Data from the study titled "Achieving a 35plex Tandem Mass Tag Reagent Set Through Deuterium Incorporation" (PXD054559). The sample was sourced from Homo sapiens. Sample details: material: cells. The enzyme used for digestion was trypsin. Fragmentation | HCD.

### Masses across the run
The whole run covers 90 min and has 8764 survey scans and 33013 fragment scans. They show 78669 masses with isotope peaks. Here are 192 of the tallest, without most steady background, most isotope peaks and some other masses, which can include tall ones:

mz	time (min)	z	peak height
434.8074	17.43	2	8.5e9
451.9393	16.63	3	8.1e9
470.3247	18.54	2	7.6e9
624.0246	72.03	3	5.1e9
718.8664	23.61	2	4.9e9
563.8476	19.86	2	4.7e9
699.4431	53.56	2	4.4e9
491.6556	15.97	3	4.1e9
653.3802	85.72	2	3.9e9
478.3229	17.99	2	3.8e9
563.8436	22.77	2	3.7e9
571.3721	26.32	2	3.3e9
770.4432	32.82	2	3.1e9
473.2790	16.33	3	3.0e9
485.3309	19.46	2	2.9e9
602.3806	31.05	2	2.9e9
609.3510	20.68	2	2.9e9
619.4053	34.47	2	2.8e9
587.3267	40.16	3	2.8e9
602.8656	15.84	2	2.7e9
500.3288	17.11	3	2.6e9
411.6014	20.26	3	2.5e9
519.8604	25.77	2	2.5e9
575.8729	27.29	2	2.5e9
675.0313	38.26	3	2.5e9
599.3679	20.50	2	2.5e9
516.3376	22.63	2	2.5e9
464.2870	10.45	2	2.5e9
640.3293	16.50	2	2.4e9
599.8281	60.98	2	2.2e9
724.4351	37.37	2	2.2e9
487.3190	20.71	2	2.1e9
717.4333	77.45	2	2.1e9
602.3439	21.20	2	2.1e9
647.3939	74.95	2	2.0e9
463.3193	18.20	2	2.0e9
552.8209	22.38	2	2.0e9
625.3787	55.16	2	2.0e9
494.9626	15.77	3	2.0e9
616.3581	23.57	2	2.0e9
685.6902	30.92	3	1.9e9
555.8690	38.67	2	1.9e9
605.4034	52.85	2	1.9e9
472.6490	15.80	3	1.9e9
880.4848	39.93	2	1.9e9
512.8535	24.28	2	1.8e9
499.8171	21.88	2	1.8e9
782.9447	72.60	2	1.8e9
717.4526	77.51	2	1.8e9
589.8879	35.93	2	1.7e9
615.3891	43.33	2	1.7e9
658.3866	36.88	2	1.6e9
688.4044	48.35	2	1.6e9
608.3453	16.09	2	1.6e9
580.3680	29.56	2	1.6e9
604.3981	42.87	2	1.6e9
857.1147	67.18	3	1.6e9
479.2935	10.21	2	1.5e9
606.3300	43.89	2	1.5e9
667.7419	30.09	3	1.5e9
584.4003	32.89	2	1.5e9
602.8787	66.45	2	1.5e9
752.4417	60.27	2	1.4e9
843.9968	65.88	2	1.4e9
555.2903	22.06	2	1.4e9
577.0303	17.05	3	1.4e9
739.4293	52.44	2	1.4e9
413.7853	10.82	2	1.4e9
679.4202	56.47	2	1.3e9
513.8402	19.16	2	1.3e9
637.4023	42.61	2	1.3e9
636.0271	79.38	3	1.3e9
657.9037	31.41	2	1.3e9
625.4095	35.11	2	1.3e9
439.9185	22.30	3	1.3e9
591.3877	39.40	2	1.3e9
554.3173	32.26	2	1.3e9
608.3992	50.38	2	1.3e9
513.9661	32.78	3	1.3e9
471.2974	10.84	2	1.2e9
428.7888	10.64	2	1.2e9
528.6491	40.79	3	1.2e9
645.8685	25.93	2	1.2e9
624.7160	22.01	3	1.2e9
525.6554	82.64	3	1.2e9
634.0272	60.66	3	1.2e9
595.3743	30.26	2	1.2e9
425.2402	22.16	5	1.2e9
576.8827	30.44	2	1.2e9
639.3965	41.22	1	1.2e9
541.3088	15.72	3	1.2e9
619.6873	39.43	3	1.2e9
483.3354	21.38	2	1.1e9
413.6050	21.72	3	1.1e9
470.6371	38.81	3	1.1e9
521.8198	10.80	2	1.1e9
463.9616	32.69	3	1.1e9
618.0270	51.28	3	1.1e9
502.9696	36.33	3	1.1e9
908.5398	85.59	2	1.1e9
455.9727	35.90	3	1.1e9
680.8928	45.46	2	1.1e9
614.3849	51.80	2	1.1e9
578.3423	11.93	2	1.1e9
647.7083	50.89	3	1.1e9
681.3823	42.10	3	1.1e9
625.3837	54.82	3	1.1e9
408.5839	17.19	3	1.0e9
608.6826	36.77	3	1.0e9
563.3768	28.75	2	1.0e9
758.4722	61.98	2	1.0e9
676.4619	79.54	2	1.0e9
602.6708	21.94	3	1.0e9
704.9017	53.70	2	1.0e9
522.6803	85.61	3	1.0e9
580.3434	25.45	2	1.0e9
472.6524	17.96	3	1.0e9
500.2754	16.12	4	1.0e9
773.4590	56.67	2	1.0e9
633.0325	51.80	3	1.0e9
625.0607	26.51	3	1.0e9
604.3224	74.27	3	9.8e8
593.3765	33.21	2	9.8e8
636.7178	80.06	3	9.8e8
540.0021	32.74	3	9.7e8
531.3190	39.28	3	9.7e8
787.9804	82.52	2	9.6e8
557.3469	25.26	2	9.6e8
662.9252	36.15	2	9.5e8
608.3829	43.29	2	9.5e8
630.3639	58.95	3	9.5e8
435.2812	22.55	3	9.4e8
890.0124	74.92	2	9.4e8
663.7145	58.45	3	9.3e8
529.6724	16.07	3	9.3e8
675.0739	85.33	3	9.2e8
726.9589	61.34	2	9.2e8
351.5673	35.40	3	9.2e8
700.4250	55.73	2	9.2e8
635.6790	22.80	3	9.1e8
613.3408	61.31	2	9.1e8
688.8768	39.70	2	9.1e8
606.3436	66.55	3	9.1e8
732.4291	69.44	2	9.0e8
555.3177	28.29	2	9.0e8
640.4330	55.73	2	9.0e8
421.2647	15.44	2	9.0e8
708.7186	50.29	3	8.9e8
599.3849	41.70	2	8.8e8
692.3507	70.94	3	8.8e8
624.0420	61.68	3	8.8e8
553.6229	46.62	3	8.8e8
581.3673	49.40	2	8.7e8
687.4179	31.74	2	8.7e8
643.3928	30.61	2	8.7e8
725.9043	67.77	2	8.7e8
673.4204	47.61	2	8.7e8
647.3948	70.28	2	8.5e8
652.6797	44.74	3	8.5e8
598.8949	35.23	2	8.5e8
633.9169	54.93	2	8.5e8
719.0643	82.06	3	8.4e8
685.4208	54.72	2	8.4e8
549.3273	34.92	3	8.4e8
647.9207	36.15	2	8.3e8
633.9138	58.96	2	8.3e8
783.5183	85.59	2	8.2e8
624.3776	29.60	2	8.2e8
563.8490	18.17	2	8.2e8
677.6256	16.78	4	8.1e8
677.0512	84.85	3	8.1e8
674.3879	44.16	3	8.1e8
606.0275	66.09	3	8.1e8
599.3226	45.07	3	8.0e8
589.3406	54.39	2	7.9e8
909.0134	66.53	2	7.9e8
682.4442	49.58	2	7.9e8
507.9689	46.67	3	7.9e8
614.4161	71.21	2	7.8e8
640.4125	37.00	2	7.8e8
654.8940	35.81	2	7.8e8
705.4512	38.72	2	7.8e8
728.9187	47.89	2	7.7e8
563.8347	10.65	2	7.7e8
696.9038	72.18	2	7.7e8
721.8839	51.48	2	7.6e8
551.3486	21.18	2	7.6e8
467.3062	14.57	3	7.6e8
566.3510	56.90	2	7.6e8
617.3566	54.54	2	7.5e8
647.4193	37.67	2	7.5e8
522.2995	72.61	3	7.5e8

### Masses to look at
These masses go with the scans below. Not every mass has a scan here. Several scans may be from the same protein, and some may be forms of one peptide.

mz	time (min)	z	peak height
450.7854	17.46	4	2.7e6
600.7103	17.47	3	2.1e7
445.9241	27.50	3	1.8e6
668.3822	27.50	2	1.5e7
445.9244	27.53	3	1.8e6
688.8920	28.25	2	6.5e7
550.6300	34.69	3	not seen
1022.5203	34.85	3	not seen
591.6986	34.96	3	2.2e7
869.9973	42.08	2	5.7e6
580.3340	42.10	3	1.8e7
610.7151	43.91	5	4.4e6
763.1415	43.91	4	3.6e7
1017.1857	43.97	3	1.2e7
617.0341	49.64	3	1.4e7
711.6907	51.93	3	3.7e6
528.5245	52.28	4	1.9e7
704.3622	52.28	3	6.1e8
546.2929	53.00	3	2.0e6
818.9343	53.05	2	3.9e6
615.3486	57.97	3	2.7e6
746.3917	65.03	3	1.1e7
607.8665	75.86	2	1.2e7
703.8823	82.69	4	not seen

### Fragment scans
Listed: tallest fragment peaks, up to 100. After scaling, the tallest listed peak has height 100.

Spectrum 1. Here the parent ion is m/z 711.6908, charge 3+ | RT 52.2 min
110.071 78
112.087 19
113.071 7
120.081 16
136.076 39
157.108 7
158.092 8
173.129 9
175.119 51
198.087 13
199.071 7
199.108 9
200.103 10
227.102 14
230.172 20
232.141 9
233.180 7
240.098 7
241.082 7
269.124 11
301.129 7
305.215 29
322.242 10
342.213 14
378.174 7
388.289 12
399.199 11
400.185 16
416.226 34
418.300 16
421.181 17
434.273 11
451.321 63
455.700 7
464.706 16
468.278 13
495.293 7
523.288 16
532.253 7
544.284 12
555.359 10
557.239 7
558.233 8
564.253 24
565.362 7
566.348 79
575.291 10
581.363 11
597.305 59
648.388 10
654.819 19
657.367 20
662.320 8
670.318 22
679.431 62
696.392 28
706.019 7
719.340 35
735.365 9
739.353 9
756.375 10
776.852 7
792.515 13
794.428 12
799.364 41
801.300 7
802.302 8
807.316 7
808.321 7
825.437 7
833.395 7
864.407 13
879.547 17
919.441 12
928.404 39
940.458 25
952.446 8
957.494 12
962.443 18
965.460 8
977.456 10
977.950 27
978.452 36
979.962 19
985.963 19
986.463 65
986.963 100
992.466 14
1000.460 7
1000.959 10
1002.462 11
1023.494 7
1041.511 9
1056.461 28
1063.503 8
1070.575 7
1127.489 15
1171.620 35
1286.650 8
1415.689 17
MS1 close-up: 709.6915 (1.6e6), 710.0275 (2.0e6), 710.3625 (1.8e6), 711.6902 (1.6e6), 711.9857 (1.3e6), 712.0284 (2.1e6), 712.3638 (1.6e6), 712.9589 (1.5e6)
Top hit: (tmtpro)-YLDEDTIYHLQPSGR and a sodium ion in place of a proton (+21.982 Da), position not fixed by the fragments
ID confidence: highly likely, 90%
Protein: S-adenosylmethionine synthase isoform type-2 (MAT2A, P31153)
Matched peaks: 175.119 y1; 232.141 y2; 416.226 y4; 544.284 y5; 657.367 y6; 794.428 y7; 957.494 y8; 1070.575 y9; 1171.620 y10; 654.819 y11^2; 719.340 y12^2; 776.852 y13^2; 833.395 y14^2; 468.278 b1; 581.363 b2; 696.392 b3; 825.437 b4; 962.443 b5; 157.108 y1-H2O; 158.092 y1-NH3; 399.199 y4-NH3; 200.103 y4-NH3^2; 940.458 y8-NH3; 706.019 prec-NH3^3; 110.071 immonium H; 112.087 immonium R-NH3; 136.076 immonium Y; 305.215 cleaved tag

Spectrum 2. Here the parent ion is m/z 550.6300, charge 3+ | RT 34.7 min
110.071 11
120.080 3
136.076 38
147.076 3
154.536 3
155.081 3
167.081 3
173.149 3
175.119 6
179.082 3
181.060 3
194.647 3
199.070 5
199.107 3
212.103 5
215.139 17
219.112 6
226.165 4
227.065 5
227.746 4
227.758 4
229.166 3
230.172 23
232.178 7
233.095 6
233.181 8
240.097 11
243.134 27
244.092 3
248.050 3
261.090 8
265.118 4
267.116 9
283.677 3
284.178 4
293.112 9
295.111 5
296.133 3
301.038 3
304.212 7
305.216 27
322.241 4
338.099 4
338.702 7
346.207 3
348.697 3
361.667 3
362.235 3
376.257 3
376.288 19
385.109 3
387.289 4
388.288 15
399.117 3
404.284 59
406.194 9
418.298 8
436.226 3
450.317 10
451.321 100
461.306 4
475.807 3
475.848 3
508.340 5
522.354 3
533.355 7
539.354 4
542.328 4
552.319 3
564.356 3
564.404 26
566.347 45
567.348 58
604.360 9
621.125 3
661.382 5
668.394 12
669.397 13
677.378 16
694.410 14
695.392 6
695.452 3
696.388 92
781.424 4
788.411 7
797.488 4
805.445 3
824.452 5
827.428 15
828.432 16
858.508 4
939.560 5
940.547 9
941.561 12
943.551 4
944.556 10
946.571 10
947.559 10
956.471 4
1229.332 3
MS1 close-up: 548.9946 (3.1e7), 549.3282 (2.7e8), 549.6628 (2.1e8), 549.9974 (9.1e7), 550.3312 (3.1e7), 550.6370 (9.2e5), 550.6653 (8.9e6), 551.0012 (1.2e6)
Top hit: (tmtpro)-VYEMEQDK(tmtpro)
ID confidence: almost certain, 99%
Protein: A-kinase anchor protein 9 (AKAP9, Q99996)
Matched peaks: 451.321 y1; 226.165 y1^2; 566.347 y2; 283.677 y2^2; 694.410 y3; 404.284 b1; 567.348 b2; 696.388 b3; 827.428 b4; 956.471 b5; 677.378 y3-NH3; 338.702 y3-H2O^2; 805.445 y4-H2O; 376.288 a1; 539.354 a2; 668.394 a3; 233.095 EM-CO internal; 244.092 QD internal; 261.090 EM internal; 265.118 YE-CO internal; 293.112 YE internal; 136.076 immonium Y; 305.216 cleaved tag

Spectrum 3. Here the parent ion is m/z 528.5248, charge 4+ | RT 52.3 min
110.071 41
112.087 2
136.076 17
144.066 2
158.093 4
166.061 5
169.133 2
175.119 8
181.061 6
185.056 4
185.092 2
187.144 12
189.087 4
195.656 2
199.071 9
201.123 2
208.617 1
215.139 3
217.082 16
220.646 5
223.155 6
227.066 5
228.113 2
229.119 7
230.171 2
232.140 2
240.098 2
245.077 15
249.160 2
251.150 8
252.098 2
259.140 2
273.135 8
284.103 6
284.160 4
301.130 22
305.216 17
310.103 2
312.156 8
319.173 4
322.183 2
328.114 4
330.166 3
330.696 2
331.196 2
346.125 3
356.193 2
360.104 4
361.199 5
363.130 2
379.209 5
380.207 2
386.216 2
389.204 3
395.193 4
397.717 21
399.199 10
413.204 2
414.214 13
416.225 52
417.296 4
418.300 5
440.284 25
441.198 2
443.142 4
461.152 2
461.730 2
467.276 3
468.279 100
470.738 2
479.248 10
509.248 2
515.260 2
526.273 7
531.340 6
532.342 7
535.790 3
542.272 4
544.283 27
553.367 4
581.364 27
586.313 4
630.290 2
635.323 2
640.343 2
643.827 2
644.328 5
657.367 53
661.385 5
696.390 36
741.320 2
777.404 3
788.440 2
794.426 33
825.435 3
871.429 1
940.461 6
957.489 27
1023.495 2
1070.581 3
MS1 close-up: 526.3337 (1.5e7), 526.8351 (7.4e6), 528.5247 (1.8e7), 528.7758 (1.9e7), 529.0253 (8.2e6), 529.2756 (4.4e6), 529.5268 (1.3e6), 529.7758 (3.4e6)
Compared with scan 1, this peptide measures about 21.98 Da lighter. Recurring here: scan 1's y1, y2, y4, y5, y6, y7, y8 and y9. Moved by the same mass, divided by the ion's charge: scan 1's b5 to 940.461, y11^2 to 643.827.
Top hit: (tmtpro)-YLDEDTIYHLQPSGR
ID confidence: almost certain, 99%
Protein: S-adenosylmethionine synthase isoform type-2 (MAT2A, P31153)
Matched peaks: 175.119 y1; 232.140 y2; 319.173 y3; 416.225 y4; 208.617 y4^2; 544.283 y5; 657.367 y6; 794.426 y7; 397.717 y7^2; 957.489 y8; 479.248 y8^2; 1070.581 y9; 535.790 y9^2; 586.313 y10^2; 643.827 y11^2; 468.279 b1; 581.364 b2; 696.390 b3; 825.435 b4; 940.461 b5; 158.093 y1-NH3; 399.199 y4-NH3; 526.273 y5-H2O; 640.343 y6-NH3; 777.404 y7-NH3; 389.204 y7-NH3^2; 470.738 y8-NH3^2; 1023.495 b6-H2O; 440.284 a1; 553.367 a2; 185.092 PS internal; 187.144 TI-CO internal; 189.087 DT-CO internal; 199.071 DT-H2O internal; 201.123 LD-CO internal; 215.139 TI internal; 217.082 DT internal; 223.155 HL-CO internal; 227.066 DE-H2O internal; 229.119 LD internal; 245.077 DE internal; 251.150 HL internal; 273.135 YH-CO internal; 301.130 YH internal; 312.156 DTI-H2O internal; 328.114 EDT-H2O internal; 330.166 DTI internal; 346.125 EDT internal; 360.104 DED internal; 379.209 HLQ internal; 414.214 IYH internal; 461.152 DEDT internal; 515.260 TIYH internal; 542.272 YHLQ internal; 110.071 immonium H; 112.087 immonium R-NH3; 136.076 immonium Y; 305.216 cleaved tag

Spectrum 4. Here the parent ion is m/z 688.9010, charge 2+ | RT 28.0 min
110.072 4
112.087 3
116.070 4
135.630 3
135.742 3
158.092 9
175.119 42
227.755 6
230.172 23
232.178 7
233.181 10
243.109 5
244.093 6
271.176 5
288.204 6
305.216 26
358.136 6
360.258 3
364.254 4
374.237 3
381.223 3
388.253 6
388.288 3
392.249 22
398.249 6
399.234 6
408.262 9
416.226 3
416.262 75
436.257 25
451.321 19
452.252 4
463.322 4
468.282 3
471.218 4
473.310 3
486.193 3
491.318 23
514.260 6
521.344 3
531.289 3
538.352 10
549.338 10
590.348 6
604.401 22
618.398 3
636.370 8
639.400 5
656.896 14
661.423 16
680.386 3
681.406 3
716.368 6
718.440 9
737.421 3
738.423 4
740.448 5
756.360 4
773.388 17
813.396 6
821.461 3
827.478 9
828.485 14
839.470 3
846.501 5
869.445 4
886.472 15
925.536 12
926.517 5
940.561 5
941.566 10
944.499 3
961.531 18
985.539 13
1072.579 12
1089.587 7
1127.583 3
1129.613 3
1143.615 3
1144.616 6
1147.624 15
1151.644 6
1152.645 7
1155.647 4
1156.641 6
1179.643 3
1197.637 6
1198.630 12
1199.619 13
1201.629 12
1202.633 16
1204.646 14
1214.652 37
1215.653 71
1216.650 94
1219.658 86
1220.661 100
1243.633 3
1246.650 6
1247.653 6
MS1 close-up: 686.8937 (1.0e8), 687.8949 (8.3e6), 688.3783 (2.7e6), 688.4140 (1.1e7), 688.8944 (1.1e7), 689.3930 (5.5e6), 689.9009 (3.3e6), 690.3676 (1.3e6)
Top hit: (tmtpro)-SVLGGQDQLR
ID confidence: highly likely, 90%
Protein: WD repeat-containing protein 18 (WDR18, Q9BV38)
Matched peaks: 175.119 y1; 288.204 y2; 416.262 y3; 531.289 y4; 716.368 y6; 773.388 y7; 886.472 y8; 985.539 y9; 392.249 b1; 491.318 b2; 604.401 b3; 661.423 b4; 718.440 b5; 846.501 b6; 961.531 b7; 1089.587 b8; 158.092 y1-NH3; 271.176 y2-NH3; 398.249 y3-H2O; 399.234 y3-NH3; 514.260 y4-NH3; 756.360 y7-NH3; 869.445 y8-NH3; 473.310 b2-H2O; 828.485 b6-H2O; 944.499 b7-NH3; 364.254 a1; 463.322 a2; 680.386 prec-NH3^2; 243.109 GGQ internal; 358.136 GGQD internal; 112.087 immonium R-NH3; 305.216 cleaved tag

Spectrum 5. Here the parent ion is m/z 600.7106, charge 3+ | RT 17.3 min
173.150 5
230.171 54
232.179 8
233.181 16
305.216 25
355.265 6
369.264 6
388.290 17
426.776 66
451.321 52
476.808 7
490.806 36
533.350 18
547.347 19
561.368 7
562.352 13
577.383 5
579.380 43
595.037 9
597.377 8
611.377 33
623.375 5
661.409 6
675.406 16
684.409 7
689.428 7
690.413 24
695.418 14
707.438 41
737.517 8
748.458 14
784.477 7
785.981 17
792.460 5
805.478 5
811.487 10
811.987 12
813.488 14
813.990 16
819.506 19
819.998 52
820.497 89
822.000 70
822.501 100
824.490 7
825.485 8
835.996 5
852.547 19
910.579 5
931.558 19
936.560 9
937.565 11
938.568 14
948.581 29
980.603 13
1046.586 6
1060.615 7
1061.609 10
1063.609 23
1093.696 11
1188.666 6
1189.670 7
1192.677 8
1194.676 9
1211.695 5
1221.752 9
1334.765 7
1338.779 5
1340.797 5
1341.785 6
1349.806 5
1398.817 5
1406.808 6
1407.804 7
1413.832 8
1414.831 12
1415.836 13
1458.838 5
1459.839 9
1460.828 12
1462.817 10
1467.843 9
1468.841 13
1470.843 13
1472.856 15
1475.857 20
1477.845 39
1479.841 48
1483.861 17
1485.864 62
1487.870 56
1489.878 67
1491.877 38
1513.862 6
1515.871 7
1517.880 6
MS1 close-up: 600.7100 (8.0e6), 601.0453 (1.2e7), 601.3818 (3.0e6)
Top hit: (tmtpro)-K(tmtpro)DQLQQK(tmtpro)
ID confidence: almost certain, 99%
Protein: WD repeat-containing protein 18 (WDR18, Q9BV38)
Matched peaks: 451.321 y1; 579.380 y2; 707.438 y3; 948.581 y5; 1063.609 y6; 737.517 b1; 369.264 b1^2; 852.547 b2; 426.776 b2^2; 980.603 b3; 490.806 b3^2; 1093.696 b4; 547.347 b4^2; 1221.752 b5; 611.377 b5^2; 1349.806 b6; 675.406 b6^2; 561.368 y2-H2O; 562.352 y2-NH3; 689.428 y3-H2O; 690.413 y3-NH3; 931.558 y5-NH3; 1046.586 y6-NH3; 595.037 prec-NH3^3; 305.216 cleaved tag

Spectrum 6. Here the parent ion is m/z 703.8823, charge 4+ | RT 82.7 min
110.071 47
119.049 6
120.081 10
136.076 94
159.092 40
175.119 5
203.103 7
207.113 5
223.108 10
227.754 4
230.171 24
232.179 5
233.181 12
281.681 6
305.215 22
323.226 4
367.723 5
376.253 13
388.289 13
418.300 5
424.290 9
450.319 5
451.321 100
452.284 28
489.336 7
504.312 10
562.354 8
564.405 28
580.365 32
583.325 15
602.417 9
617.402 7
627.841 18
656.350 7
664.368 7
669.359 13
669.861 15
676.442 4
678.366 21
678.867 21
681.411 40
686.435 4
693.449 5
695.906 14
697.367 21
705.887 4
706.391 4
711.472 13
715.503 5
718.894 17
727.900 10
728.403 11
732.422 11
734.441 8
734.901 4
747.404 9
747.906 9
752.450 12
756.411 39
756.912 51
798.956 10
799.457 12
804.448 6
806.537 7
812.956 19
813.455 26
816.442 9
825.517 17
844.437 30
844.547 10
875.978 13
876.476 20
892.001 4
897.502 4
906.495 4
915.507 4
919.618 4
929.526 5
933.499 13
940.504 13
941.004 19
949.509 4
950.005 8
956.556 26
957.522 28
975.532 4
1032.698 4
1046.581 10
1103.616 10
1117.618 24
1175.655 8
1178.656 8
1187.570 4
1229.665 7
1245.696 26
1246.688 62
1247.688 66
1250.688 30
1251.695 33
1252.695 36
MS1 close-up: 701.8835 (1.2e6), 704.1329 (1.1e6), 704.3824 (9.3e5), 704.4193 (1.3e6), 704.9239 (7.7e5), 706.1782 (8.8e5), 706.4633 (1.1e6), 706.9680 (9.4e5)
Top hit: (tmtpro)-AQIDSNIAHTVGLWSYATEK(tmtpro)
ID confidence: almost certain, 99%
Protein: Trafficking protein particle complex subunit 10 (TRAPPC10, P48553)
Matched peaks: 451.321 y1; 580.365 y2; 681.411 y3; 752.450 y4; 915.507 y5; 376.253 b1; 504.312 b2; 617.402 b3; 732.422 b4; 933.499 b6; 1046.581 b7; 1117.618 b8; 627.841 b9^2; 678.366 b10^2; 727.900 b11^2; 756.411 b12^2; 812.956 b13^2; 949.509 b15^2; 562.354 y2-H2O; 281.681 y2-H2O^2; 734.441 y4-H2O; 367.723 y4-H2O^2; 897.502 y5-H2O; 669.359 b10-H2O^2; 669.861 b10-NH3^2; 718.894 b11-H2O^2; 747.404 b12-H2O^2; 747.906 b12-NH3^2; 804.448 b13-NH3^2; 941.004 b15-NH3^2; 110.071 immonium H; 136.076 immonium Y; 159.092 immonium W; 305.215 cleaved tag; 678.867 b10^2 iso1; 728.403 b11^2 iso1; 756.912 b12^2 iso1; 813.455 b13^2 iso1; 950.005 b15^2 iso1

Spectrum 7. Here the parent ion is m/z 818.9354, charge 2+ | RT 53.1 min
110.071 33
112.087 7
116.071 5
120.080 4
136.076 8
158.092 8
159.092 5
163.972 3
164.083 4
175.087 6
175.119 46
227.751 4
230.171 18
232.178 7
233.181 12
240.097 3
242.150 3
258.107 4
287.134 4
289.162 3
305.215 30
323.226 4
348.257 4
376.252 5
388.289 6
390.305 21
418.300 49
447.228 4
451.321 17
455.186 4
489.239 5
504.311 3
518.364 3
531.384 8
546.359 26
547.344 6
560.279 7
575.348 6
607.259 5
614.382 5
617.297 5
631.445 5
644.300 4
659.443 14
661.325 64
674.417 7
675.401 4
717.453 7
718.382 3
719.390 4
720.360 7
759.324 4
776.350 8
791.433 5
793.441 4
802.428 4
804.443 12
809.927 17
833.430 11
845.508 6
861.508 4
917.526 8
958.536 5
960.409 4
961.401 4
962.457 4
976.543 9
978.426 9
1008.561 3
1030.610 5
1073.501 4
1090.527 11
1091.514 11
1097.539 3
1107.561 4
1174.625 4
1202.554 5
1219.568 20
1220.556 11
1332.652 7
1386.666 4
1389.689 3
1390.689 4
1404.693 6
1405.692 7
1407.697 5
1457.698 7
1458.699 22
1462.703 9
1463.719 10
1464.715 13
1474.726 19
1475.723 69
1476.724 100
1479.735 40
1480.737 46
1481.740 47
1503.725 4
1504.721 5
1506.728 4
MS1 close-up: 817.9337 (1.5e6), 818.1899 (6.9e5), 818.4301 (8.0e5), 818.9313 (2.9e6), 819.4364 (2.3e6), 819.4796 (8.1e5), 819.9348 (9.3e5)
Top hit: (tmtpro)-LEQELLC(cam)ASNR
ID confidence: almost certain, 99%
Protein: A-kinase anchor protein 9 (AKAP9, Q99996)
Matched peaks: 175.119 y1; 289.162 y2; 447.228 y4; 607.259 y5; 833.430 y7; 962.457 y8; 1090.527 y9; 1219.568 y10; 418.300 b1; 547.344 b2; 675.401 b3; 804.443 b4; 917.526 b5; 1030.610 b6; 158.092 y1-NH3; 1073.501 y9-NH3; 1202.554 y10-NH3; 390.305 a1; 809.927 prec-H2O^2; 112.087 immonium R-NH3; 305.215 cleaved tag

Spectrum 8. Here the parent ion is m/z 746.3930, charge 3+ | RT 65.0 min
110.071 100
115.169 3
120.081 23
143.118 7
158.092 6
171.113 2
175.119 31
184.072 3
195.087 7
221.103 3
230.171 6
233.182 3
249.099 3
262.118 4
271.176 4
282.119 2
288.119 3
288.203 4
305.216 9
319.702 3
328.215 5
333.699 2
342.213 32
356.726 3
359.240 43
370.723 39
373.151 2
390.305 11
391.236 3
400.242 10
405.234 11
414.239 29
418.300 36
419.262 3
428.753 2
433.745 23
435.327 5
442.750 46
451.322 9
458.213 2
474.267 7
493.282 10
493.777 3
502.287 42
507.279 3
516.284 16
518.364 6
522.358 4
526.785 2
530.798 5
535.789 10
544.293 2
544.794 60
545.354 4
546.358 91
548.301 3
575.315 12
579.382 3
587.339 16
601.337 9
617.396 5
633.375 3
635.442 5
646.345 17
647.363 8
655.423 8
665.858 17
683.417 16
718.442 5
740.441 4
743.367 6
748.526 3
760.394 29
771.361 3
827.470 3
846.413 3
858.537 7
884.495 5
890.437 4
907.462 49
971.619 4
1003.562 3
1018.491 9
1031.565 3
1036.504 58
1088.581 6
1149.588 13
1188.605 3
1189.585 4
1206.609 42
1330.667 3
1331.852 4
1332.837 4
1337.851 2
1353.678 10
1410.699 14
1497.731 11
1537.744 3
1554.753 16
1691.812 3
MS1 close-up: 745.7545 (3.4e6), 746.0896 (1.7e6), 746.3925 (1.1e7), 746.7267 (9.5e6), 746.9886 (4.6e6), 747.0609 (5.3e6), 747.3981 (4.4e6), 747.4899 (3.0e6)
Top hit: (tmtpro)-IQHGSGFGIEFNATDALR
ID confidence: almost certain, 99%
Protein: TIP41-like protein (TIPRL, O75663)
Matched peaks: 175.119 y1; 288.203 y2; 359.240 y3; 474.267 y4; 575.315 y5; 646.345 y6; 760.394 y7; 907.462 y8; 1036.504 y9; 1149.588 y10; 1206.609 y11; 1353.678 y12; 1410.699 y13; 1497.731 y14; 1554.753 y15; 1691.812 y16; 846.413 y16^2; 418.300 b1; 546.358 b2; 683.417 b3; 342.213 b3^2; 740.441 b4; 370.723 b4^2; 827.470 b5; 414.239 b5^2; 884.495 b6; 442.750 b6^2; 1031.565 b7; 516.284 b7^2; 1088.581 b8; 544.794 b8^2; 601.337 b9^2; 665.858 b10^2; 158.092 y1-NH3; 271.176 y2-NH3; 743.367 y7-NH3; 890.437 y8-NH3; 1018.491 y9-H2O; 1188.605 y11-H2O; 1189.585 y11-NH3; 1537.744 y15-NH3; 333.699 b3-NH3^2; 405.234 b5-H2O^2; 433.745 b6-H2O^2; 507.279 b7-H2O^2; 535.789 b8-H2O^2; 390.305 a1; 518.364 a2; 655.423 a3; 1003.562 a7; 143.118 GI-CO internal; 171.113 GI internal; 195.087 HG internal; 262.118 FN internal; 282.119 HGS internal; 288.119 ATD internal; 110.071 immonium H; 120.081 immonium F; 305.216 cleaved tag

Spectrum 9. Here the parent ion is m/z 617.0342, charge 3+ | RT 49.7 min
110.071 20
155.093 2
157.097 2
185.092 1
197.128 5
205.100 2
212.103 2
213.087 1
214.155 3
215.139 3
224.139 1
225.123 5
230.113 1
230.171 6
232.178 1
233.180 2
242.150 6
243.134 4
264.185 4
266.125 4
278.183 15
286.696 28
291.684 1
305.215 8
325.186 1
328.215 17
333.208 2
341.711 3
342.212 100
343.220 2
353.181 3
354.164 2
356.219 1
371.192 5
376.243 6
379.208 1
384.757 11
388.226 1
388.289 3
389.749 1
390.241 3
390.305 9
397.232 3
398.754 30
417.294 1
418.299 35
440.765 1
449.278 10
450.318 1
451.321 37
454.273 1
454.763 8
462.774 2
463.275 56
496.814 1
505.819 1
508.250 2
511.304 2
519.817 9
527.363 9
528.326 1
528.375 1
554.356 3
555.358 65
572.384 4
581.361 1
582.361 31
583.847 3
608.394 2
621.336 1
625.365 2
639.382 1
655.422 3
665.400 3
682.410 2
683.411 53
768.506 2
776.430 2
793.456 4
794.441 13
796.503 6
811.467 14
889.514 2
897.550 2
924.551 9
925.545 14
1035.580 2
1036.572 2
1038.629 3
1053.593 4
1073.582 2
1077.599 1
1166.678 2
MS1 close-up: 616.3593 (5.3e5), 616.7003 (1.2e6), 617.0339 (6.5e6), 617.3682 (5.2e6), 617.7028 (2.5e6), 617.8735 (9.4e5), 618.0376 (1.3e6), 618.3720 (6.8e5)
Top hit: (tmtpro)-IHQLELQTMK(tmtpro)
ID confidence: almost certain, 99%
Protein: A-kinase anchor protein 9 (AKAP9, Q99996)
Matched peaks: 451.321 y1; 582.361 y2; 291.684 y2^2; 811.467 y4; 924.551 y5; 1053.593 y6; 418.299 b1; 555.358 b2; 278.183 b2^2; 683.411 b3; 342.212 b3^2; 796.503 b4; 398.754 b4^2; 925.545 b5; 463.275 b5^2; 1038.629 b6; 519.817 b6^2; 1166.678 b7; 583.847 b7^2; 793.456 y4-H2O; 794.441 y4-NH3; 397.232 y4-H2O^2; 1035.580 y6-H2O; 1036.572 y6-NH3; 665.400 b3-H2O; 333.208 b3-H2O^2; 389.749 b4-H2O^2; 390.241 b4-NH3^2; 454.273 b5-H2O^2; 454.763 b5-NH3^2; 511.304 b6-NH3^2; 625.365 b8-H2O^2; 390.305 a1; 527.363 a2; 655.422 a3; 768.506 a4; 897.550 a5; 212.103 QT-H2O internal; 214.155 QL-CO internal; 215.139 LE-CO internal; 225.123 LE-H2O internal; 230.113 QT internal; 242.150 QL internal; 243.134 LE internal; 266.125 HQ internal; 353.181 QLE-H2O internal; 356.219 LEL internal; 371.192 QLE internal; 379.208 HQL internal; 508.250 HQLE internal; 110.071 immonium H; 305.215 cleaved tag

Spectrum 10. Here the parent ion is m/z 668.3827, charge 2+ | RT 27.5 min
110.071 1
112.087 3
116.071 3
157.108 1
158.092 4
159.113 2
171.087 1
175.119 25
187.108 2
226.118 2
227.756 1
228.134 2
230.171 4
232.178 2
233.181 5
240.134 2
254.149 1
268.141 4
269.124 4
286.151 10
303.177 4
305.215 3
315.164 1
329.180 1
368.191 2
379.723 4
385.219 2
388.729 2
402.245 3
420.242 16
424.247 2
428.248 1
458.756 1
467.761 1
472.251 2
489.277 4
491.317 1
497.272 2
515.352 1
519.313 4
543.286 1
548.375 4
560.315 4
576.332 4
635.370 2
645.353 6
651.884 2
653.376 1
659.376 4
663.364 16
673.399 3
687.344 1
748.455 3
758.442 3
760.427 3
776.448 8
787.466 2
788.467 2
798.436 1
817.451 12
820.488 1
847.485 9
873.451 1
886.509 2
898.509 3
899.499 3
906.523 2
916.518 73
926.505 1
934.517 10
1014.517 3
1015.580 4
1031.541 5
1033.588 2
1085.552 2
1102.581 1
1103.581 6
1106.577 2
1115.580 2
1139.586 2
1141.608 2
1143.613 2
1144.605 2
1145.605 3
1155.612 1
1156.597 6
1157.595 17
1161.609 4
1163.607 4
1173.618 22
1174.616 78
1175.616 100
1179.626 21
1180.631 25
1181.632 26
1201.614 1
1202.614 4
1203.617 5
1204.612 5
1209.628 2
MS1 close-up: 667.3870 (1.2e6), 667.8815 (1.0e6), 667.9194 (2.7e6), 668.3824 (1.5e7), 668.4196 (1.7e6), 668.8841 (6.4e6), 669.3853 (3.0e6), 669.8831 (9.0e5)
Top hit: (tmtpro)-DVGSLASVQR
ID confidence: almost certain, 99%
Protein: Epiplakin (EPPK1, P58107)
Matched peaks: 175.119 y1; 303.177 y2; 402.245 y3; 489.277 y4; 560.315 y5; 673.399 y6; 760.427 y7; 817.451 y8; 916.518 y9; 420.242 b1; 519.313 b2; 576.332 b3; 663.364 b4; 776.448 b5; 847.485 b6; 934.517 b7; 1033.588 b8; 157.108 y1-H2O; 158.092 y1-NH3; 286.151 y2-NH3; 385.219 y3-NH3; 472.251 y4-NH3; 543.286 y5-NH3; 898.509 y9-H2O; 899.499 y9-NH3; 645.353 b4-H2O; 758.442 b5-H2O; 1015.580 b8-H2O; 1144.605 b9-NH3; 491.317 a2; 635.370 a4; 748.455 a5; 906.523 a7; 659.376 prec-H2O^2; 315.164 SVQ internal; 329.180 GSLA internal; 112.087 immonium R-NH3; 305.215 cleaved tag

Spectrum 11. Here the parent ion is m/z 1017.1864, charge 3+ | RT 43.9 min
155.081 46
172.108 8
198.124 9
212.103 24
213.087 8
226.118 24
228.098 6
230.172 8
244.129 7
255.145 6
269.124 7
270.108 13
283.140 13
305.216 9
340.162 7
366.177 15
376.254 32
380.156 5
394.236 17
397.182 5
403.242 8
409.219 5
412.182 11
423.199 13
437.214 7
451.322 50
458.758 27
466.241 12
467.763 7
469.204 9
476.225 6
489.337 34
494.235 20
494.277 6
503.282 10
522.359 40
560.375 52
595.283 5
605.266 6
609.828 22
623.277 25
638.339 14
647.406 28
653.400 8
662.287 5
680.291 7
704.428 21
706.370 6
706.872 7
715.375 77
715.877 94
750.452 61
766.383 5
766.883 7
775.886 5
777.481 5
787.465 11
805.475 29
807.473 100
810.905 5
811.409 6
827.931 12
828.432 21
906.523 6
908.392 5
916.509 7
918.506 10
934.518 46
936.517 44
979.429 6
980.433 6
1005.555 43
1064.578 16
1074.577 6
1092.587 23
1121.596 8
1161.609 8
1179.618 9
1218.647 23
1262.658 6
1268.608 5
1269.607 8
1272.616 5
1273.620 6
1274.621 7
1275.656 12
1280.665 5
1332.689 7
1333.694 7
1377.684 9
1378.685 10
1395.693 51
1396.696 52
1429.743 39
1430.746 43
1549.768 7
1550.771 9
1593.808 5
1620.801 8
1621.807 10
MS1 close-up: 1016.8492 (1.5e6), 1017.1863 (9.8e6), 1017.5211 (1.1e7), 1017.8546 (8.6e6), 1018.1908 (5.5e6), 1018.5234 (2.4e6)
Top hit: (tmtpro)-ALASGTEASSTDPGAPGGPGGAEGPMAK(tmtpro)
ID confidence: almost certain, 99%
Protein: Ubiquitin-conjugating enzyme E2 S (UBE2S, Q16763)
Matched peaks: 451.322 y1; 522.359 y2; 653.400 y3; 750.452 y4; 807.473 y5; 936.517 y6; 1064.578 y8; 1121.596 y9; 1218.647 y10; 609.828 y10^2; 638.339 y11^2; 1332.689 y12; 1429.743 y13; 715.375 y13^2; 827.931 y16^2; 376.254 b1; 489.337 b2; 560.375 b3; 647.406 b4; 704.428 b5; 805.475 b6; 934.518 b7; 1005.555 b8; 1092.587 b9; 1179.618 b10; 1280.665 b11; 1395.693 b12; 1549.768 b14; 1620.801 b15; 918.506 y6-H2O; 706.370 y13-H2O^2; 787.465 b6-H2O; 916.509 b7-H2O; 1074.577 b9-H2O; 1161.609 b10-H2O; 1262.658 b11-H2O; 1377.684 b12-H2O; 777.481 a6; 906.523 a7; 155.081 PG internal; 212.103 PGG internal; 213.087 DP internal; 226.118 PGA internal; 269.124 GGPG internal; 270.108 DPG internal; 283.140 GAPG internal; 366.177 PGGPG internal; 412.182 PGGAE internal; 423.199 PGGPGG internal; 437.214 PGAPGG internal; 469.204 PGGAEG internal; 305.216 cleaved tag; 706.872 y13-H2O^2 iso1; 715.877 y13^2 iso1; 828.432 y16^2 iso1; 1333.694 y12 iso1; 1378.685 b12-H2O iso1; 1396.696 b12 iso1; 1430.746 y13 iso1; 1550.771 b14 iso1; 1621.807 b15 iso1

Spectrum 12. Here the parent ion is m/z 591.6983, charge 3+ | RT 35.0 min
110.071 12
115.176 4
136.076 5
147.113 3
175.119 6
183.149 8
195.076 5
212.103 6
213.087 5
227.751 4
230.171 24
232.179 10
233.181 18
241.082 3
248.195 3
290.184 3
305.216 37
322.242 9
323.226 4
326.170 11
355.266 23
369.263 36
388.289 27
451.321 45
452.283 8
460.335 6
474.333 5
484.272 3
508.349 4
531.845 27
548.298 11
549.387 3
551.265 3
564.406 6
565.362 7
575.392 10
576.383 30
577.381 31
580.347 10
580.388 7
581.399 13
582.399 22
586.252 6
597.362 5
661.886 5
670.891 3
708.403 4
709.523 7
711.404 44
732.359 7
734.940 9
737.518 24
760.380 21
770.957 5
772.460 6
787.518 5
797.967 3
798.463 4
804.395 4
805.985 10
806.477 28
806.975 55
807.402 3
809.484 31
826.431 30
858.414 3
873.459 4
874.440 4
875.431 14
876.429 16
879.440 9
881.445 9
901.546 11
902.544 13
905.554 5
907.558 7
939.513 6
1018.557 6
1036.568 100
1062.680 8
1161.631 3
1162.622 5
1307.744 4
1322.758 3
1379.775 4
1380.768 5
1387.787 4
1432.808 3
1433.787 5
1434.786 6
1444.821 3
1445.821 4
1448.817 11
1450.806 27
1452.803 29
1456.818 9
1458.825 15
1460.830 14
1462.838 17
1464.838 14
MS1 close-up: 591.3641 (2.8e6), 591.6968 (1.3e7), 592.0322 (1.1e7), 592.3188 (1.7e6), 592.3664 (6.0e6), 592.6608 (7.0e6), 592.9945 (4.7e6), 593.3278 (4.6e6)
Top hit: (tmtpro)-K(tmtpro)PIDMEK(tmtpro)
ID confidence: almost certain, 99%
Protein: Trafficking protein particle complex subunit 10 (TRAPPC10, P48553)
Matched peaks: 451.321 y1; 711.404 y3; 826.431 y4; 939.513 y5; 1036.568 y6; 737.518 b1; 369.263 b1^2; 474.333 b3^2; 1062.680 b4; 531.845 b4^2; 597.362 b5^2; 1322.758 b6; 661.886 b6^2; 1018.557 y6-H2O; 709.523 a1; 326.170 PID internal; 586.252 PIDME internal; 305.216 cleaved tag

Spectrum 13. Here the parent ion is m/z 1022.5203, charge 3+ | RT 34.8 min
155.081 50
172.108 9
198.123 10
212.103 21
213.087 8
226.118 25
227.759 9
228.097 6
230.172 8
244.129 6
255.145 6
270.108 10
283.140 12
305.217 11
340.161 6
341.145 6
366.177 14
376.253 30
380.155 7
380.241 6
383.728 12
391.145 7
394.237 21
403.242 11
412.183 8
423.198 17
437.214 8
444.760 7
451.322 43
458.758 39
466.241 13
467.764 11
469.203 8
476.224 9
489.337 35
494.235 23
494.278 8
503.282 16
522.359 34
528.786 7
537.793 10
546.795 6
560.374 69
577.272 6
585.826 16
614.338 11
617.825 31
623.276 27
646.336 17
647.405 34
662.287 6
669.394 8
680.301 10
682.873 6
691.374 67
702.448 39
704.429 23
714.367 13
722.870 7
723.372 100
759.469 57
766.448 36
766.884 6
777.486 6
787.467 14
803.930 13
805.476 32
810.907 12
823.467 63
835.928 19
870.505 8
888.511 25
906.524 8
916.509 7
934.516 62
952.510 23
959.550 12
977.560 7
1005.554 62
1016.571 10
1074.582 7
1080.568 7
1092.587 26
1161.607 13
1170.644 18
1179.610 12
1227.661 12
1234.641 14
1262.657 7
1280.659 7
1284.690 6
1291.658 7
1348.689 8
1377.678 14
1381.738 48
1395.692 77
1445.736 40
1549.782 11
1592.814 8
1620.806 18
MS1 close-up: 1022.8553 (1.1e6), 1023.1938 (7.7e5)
Compared with scan 11, this peptide measures about 16.00 Da heavier. Recurring here: that scan's b9, b10, b11, b12, b14, b15, y1 and y2. Moved by the same mass: scan 11's y3 to 669.394, y4 to 766.448, y5 to 823.467, y6 to 952.510, y8 to 1080.568.
Top hit: (tmtpro)-ALASGTEASSTDPGAPGGPGGAEGPM(ox)AK(tmtpro)
ID confidence: almost certain, 99%
Protein: Ubiquitin-conjugating enzyme E2 S (UBE2S, Q16763)
Matched peaks: 451.322 y1; 522.359 y2; 669.394 y3; 766.448 y4; 383.728 y4^2; 823.467 y5; 952.510 y6; 1080.568 y8; 1234.641 y10; 617.825 y10^2; 1291.658 y11; 646.336 y11^2; 1348.689 y12; 1445.736 y13; 723.372 y13^2; 835.928 y16^2; 376.253 b1; 489.337 b2; 560.374 b3; 647.405 b4; 704.429 b5; 805.476 b6; 934.516 b7; 1005.554 b8; 1092.587 b9; 1179.610 b10; 1280.659 b11; 1395.692 b12; 1549.782 b14; 1620.806 b15; 702.448 y4-CH4SO; 759.469 y5-CH4SO; 888.511 y6-CH4SO; 959.550 y7-CH4SO; 1016.571 y8-CH4SO; 1170.644 y10-CH4SO; 585.826 y10-CH4SO^2; 1227.661 y11-CH4SO; 614.338 y11-CH4SO^2; 1284.690 y12-CH4SO; 1381.738 y13-CH4SO; 691.374 y13-CH4SO^2; 714.367 y13-H2O^2; 803.930 y16-CH4SO^2; 787.467 b6-H2O; 916.509 b7-H2O; 1074.582 b9-H2O; 1161.607 b10-H2O; 1262.657 b11-H2O; 1377.678 b12-H2O; 906.524 a7; 977.560 a8; 1592.814 a15; 155.081 PG internal; 212.103 PGG internal; 213.087 DP internal; 226.118 PGA internal; 270.108 DPG internal; 283.140 GAPG internal; 341.145 DPGA internal; 366.177 PGGPG internal; 391.145 SSTD internal; 412.183 PGGAE internal; 423.198 PGGPGG internal; 437.214 PGAPGG internal; 469.203 PGGAEG internal; 305.217 cleaved tag

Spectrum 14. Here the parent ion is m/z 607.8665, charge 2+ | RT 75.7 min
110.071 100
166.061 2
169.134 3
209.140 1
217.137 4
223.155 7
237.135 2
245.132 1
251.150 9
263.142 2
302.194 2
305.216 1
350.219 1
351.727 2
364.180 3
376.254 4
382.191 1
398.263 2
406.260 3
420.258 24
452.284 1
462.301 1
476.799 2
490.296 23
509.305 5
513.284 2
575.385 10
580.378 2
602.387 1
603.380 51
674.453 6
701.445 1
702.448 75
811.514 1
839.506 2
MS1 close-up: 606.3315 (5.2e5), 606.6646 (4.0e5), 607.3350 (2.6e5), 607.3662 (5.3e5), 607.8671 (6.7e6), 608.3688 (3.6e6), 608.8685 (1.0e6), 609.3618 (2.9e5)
Top hit: (tmtpro)-ANIVHLML
ID confidence: almost certain, 98%
Protein: Exportin-2 (CSE1L, P55060)
Matched peaks: 263.142 y2; 513.284 y4; 376.254 b1; 490.296 b2; 603.380 b3; 702.448 b4; 839.506 b5; 420.258 b5^2; 476.799 b6^2; 245.132 y2-H2O; 462.301 a2; 575.385 a3; 674.453 a4; 811.514 a5; 209.140 VH-CO internal; 223.155 HL-CO internal; 237.135 VH internal; 251.150 HL internal; 350.219 IVH internal; 382.191 HLM internal; 110.071 immonium H; 305.216 cleaved tag

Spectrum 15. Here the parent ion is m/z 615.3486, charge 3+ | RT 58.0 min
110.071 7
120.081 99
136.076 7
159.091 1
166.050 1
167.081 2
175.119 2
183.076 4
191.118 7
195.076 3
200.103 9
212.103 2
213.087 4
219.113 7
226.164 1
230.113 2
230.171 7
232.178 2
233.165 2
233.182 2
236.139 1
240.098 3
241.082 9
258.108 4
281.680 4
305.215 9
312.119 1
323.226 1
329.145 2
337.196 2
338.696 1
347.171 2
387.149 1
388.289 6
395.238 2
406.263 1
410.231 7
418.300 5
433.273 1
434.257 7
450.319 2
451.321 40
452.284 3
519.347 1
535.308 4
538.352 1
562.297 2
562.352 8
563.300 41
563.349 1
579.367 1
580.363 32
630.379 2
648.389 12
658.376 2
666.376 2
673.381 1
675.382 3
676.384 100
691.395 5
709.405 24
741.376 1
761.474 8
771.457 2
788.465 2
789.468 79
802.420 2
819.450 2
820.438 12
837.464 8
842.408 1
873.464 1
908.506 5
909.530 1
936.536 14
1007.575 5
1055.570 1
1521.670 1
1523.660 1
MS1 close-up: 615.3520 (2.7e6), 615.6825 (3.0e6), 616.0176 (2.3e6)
Top hit: (tmtpro)-EELIFAQEEK(tmtpro)
ID confidence: almost certain, 99%
Protein: A-kinase anchor protein 9 (AKAP9, Q99996)
Matched peaks: 451.321 y1; 226.164 y1^2; 580.363 y2; 709.405 y3; 837.464 y4; 908.506 y5; 1055.570 y6; 434.257 b1; 563.300 b2; 676.384 b3; 789.468 b4; 936.536 b5; 1007.575 b6; 562.352 y2-H2O; 281.680 y2-H2O^2; 691.395 y3-H2O; 819.450 y4-H2O; 820.438 y4-NH3; 410.231 y4-H2O^2; 658.376 b3-H2O; 771.457 b4-H2O; 406.263 a1; 535.308 a2; 648.389 a3; 761.474 a4; 191.118 FA-CO internal; 200.103 AQ internal; 219.113 FA internal; 230.113 QE-CO internal; 240.098 QE-H2O internal; 258.108 QE internal; 329.145 AQE internal; 347.171 FAQ internal; 387.149 QEE internal; 120.081 immonium F; 305.215 cleaved tag

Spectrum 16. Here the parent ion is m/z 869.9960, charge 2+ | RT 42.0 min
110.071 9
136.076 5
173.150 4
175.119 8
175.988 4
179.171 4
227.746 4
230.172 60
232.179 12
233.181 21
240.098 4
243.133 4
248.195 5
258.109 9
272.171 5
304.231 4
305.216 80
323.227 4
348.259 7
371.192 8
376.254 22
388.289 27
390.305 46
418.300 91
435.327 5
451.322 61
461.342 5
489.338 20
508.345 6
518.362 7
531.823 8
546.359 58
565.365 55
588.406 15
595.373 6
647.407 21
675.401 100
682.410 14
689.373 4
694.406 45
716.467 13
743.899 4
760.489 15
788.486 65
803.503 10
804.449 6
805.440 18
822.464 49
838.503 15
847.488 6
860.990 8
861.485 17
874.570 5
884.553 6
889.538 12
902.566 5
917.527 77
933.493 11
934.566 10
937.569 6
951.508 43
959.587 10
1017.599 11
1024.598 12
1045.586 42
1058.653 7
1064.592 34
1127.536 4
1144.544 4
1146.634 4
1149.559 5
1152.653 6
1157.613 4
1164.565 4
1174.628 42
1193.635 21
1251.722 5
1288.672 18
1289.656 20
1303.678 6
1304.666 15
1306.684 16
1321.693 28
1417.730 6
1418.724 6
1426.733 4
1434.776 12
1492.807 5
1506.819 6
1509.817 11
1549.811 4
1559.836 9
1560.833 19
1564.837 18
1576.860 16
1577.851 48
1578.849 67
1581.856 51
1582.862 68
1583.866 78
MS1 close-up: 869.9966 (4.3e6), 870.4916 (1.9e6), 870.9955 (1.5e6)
Top hit: (tmtpro)-LQELEQENK(tmtpro)
ID confidence: almost certain, 99%
Protein: A-kinase anchor protein 9 (AKAP9, Q99996)
Matched peaks: 451.322 y1; 565.365 y2; 694.406 y3; 822.464 y4; 951.508 y5; 1064.592 y6; 1193.635 y7; 1321.693 y8; 418.300 b1; 546.359 b2; 675.401 b3; 788.486 b4; 917.527 b5; 1045.586 b6; 1174.628 b7; 1288.672 b8; 804.449 y4-H2O; 805.440 y4-NH3; 933.493 y5-H2O; 1303.678 y8-H2O; 1304.666 y8-NH3; 390.305 a1; 518.362 a2; 647.407 a3; 760.489 a4; 889.538 a5; 1146.634 a7; 860.990 prec-H2O^2; 861.485 prec-NH3^2; 240.098 QE-H2O internal; 243.133 EL internal; 258.109 QE internal; 371.192 QEL internal; 305.216 cleaved tag

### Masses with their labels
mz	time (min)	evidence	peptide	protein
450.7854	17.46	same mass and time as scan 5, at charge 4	(tmtpro)-K(tmtpro)DQLQQK(tmtpro)	WDR18
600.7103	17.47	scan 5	(tmtpro)-K(tmtpro)DQLQQK(tmtpro)	WDR18
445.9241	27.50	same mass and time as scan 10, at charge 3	(tmtpro)-DVGSLASVQR	EPPK1
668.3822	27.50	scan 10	(tmtpro)-DVGSLASVQR	EPPK1
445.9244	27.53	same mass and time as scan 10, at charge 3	(tmtpro)-DVGSLASVQR	EPPK1
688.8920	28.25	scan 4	(tmtpro)-SVLGGQDQLR	WDR18
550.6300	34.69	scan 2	(tmtpro)-VYEMEQDK(tmtpro)	AKAP9
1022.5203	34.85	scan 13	(tmtpro)-ALASGTEASSTDPGAPGGPGGAEGPM(ox)AK(tmtpro)	UBE2S
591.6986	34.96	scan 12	(tmtpro)-K(tmtpro)PIDMEK(tmtpro)	TRAPPC10
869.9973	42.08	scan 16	(tmtpro)-LQELEQENK(tmtpro)	AKAP9
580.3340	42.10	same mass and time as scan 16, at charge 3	(tmtpro)-LQELEQENK(tmtpro)	AKAP9
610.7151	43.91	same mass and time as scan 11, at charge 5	(tmtpro)-ALASGTEASSTDPGAPGGPGGAEGPMAK(tmtpro)	UBE2S
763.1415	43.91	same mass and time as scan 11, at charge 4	(tmtpro)-ALASGTEASSTDPGAPGGPGGAEGPMAK(tmtpro)	UBE2S
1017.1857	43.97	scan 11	(tmtpro)-ALASGTEASSTDPGAPGGPGGAEGPMAK(tmtpro)	UBE2S
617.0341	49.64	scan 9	(tmtpro)-IHQLELQTMK(tmtpro)	AKAP9
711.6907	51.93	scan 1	(tmtpro)-YLDEDTIYHLQPSGR + a sodium ion in place of a proton (+21.982 Da) (site open)	MAT2A
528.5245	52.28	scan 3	(tmtpro)-YLDEDTIYHLQPSGR	MAT2A
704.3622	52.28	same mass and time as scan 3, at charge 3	(tmtpro)-YLDEDTIYHLQPSGR	MAT2A
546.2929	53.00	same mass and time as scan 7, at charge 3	(tmtpro)-LEQELLC(cam)ASNR	AKAP9
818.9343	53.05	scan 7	(tmtpro)-LEQELLC(cam)ASNR	AKAP9
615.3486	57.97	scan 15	(tmtpro)-EELIFAQEEK(tmtpro)	AKAP9
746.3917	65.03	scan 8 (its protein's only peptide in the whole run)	(tmtpro)-IQHGSGFGIEFNATDALR	TIPRL (rests on one peptide)
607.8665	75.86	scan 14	(tmtpro)-ANIVHLML	CSE1L
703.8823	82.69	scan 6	(tmtpro)-AQIDSNIAHTVGLWSYATEK(tmtpro)	TRAPPC10

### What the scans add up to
- Scans 2, 7, 9, 15 and 16: 5 peptides of A-kinase anchor protein 9 (AKAP9, Q99996). These scans cover residues 307-314, 1148-1157, 1164-1173, 1948-1958 and 2244-2252 of its 3907 residues.
- Scans 4 and 5: 2 peptides of WD repeat-containing protein 18 (WDR18, Q9BV38). These scans cover residues 70-76 and 390-399 of its 432 residues.
- Scans 6 and 12: 2 peptides of Trafficking protein particle complex subunit 10 (TRAPPC10, P48553). These scans cover residues 286-292 and 376-395 of its 1259 residues.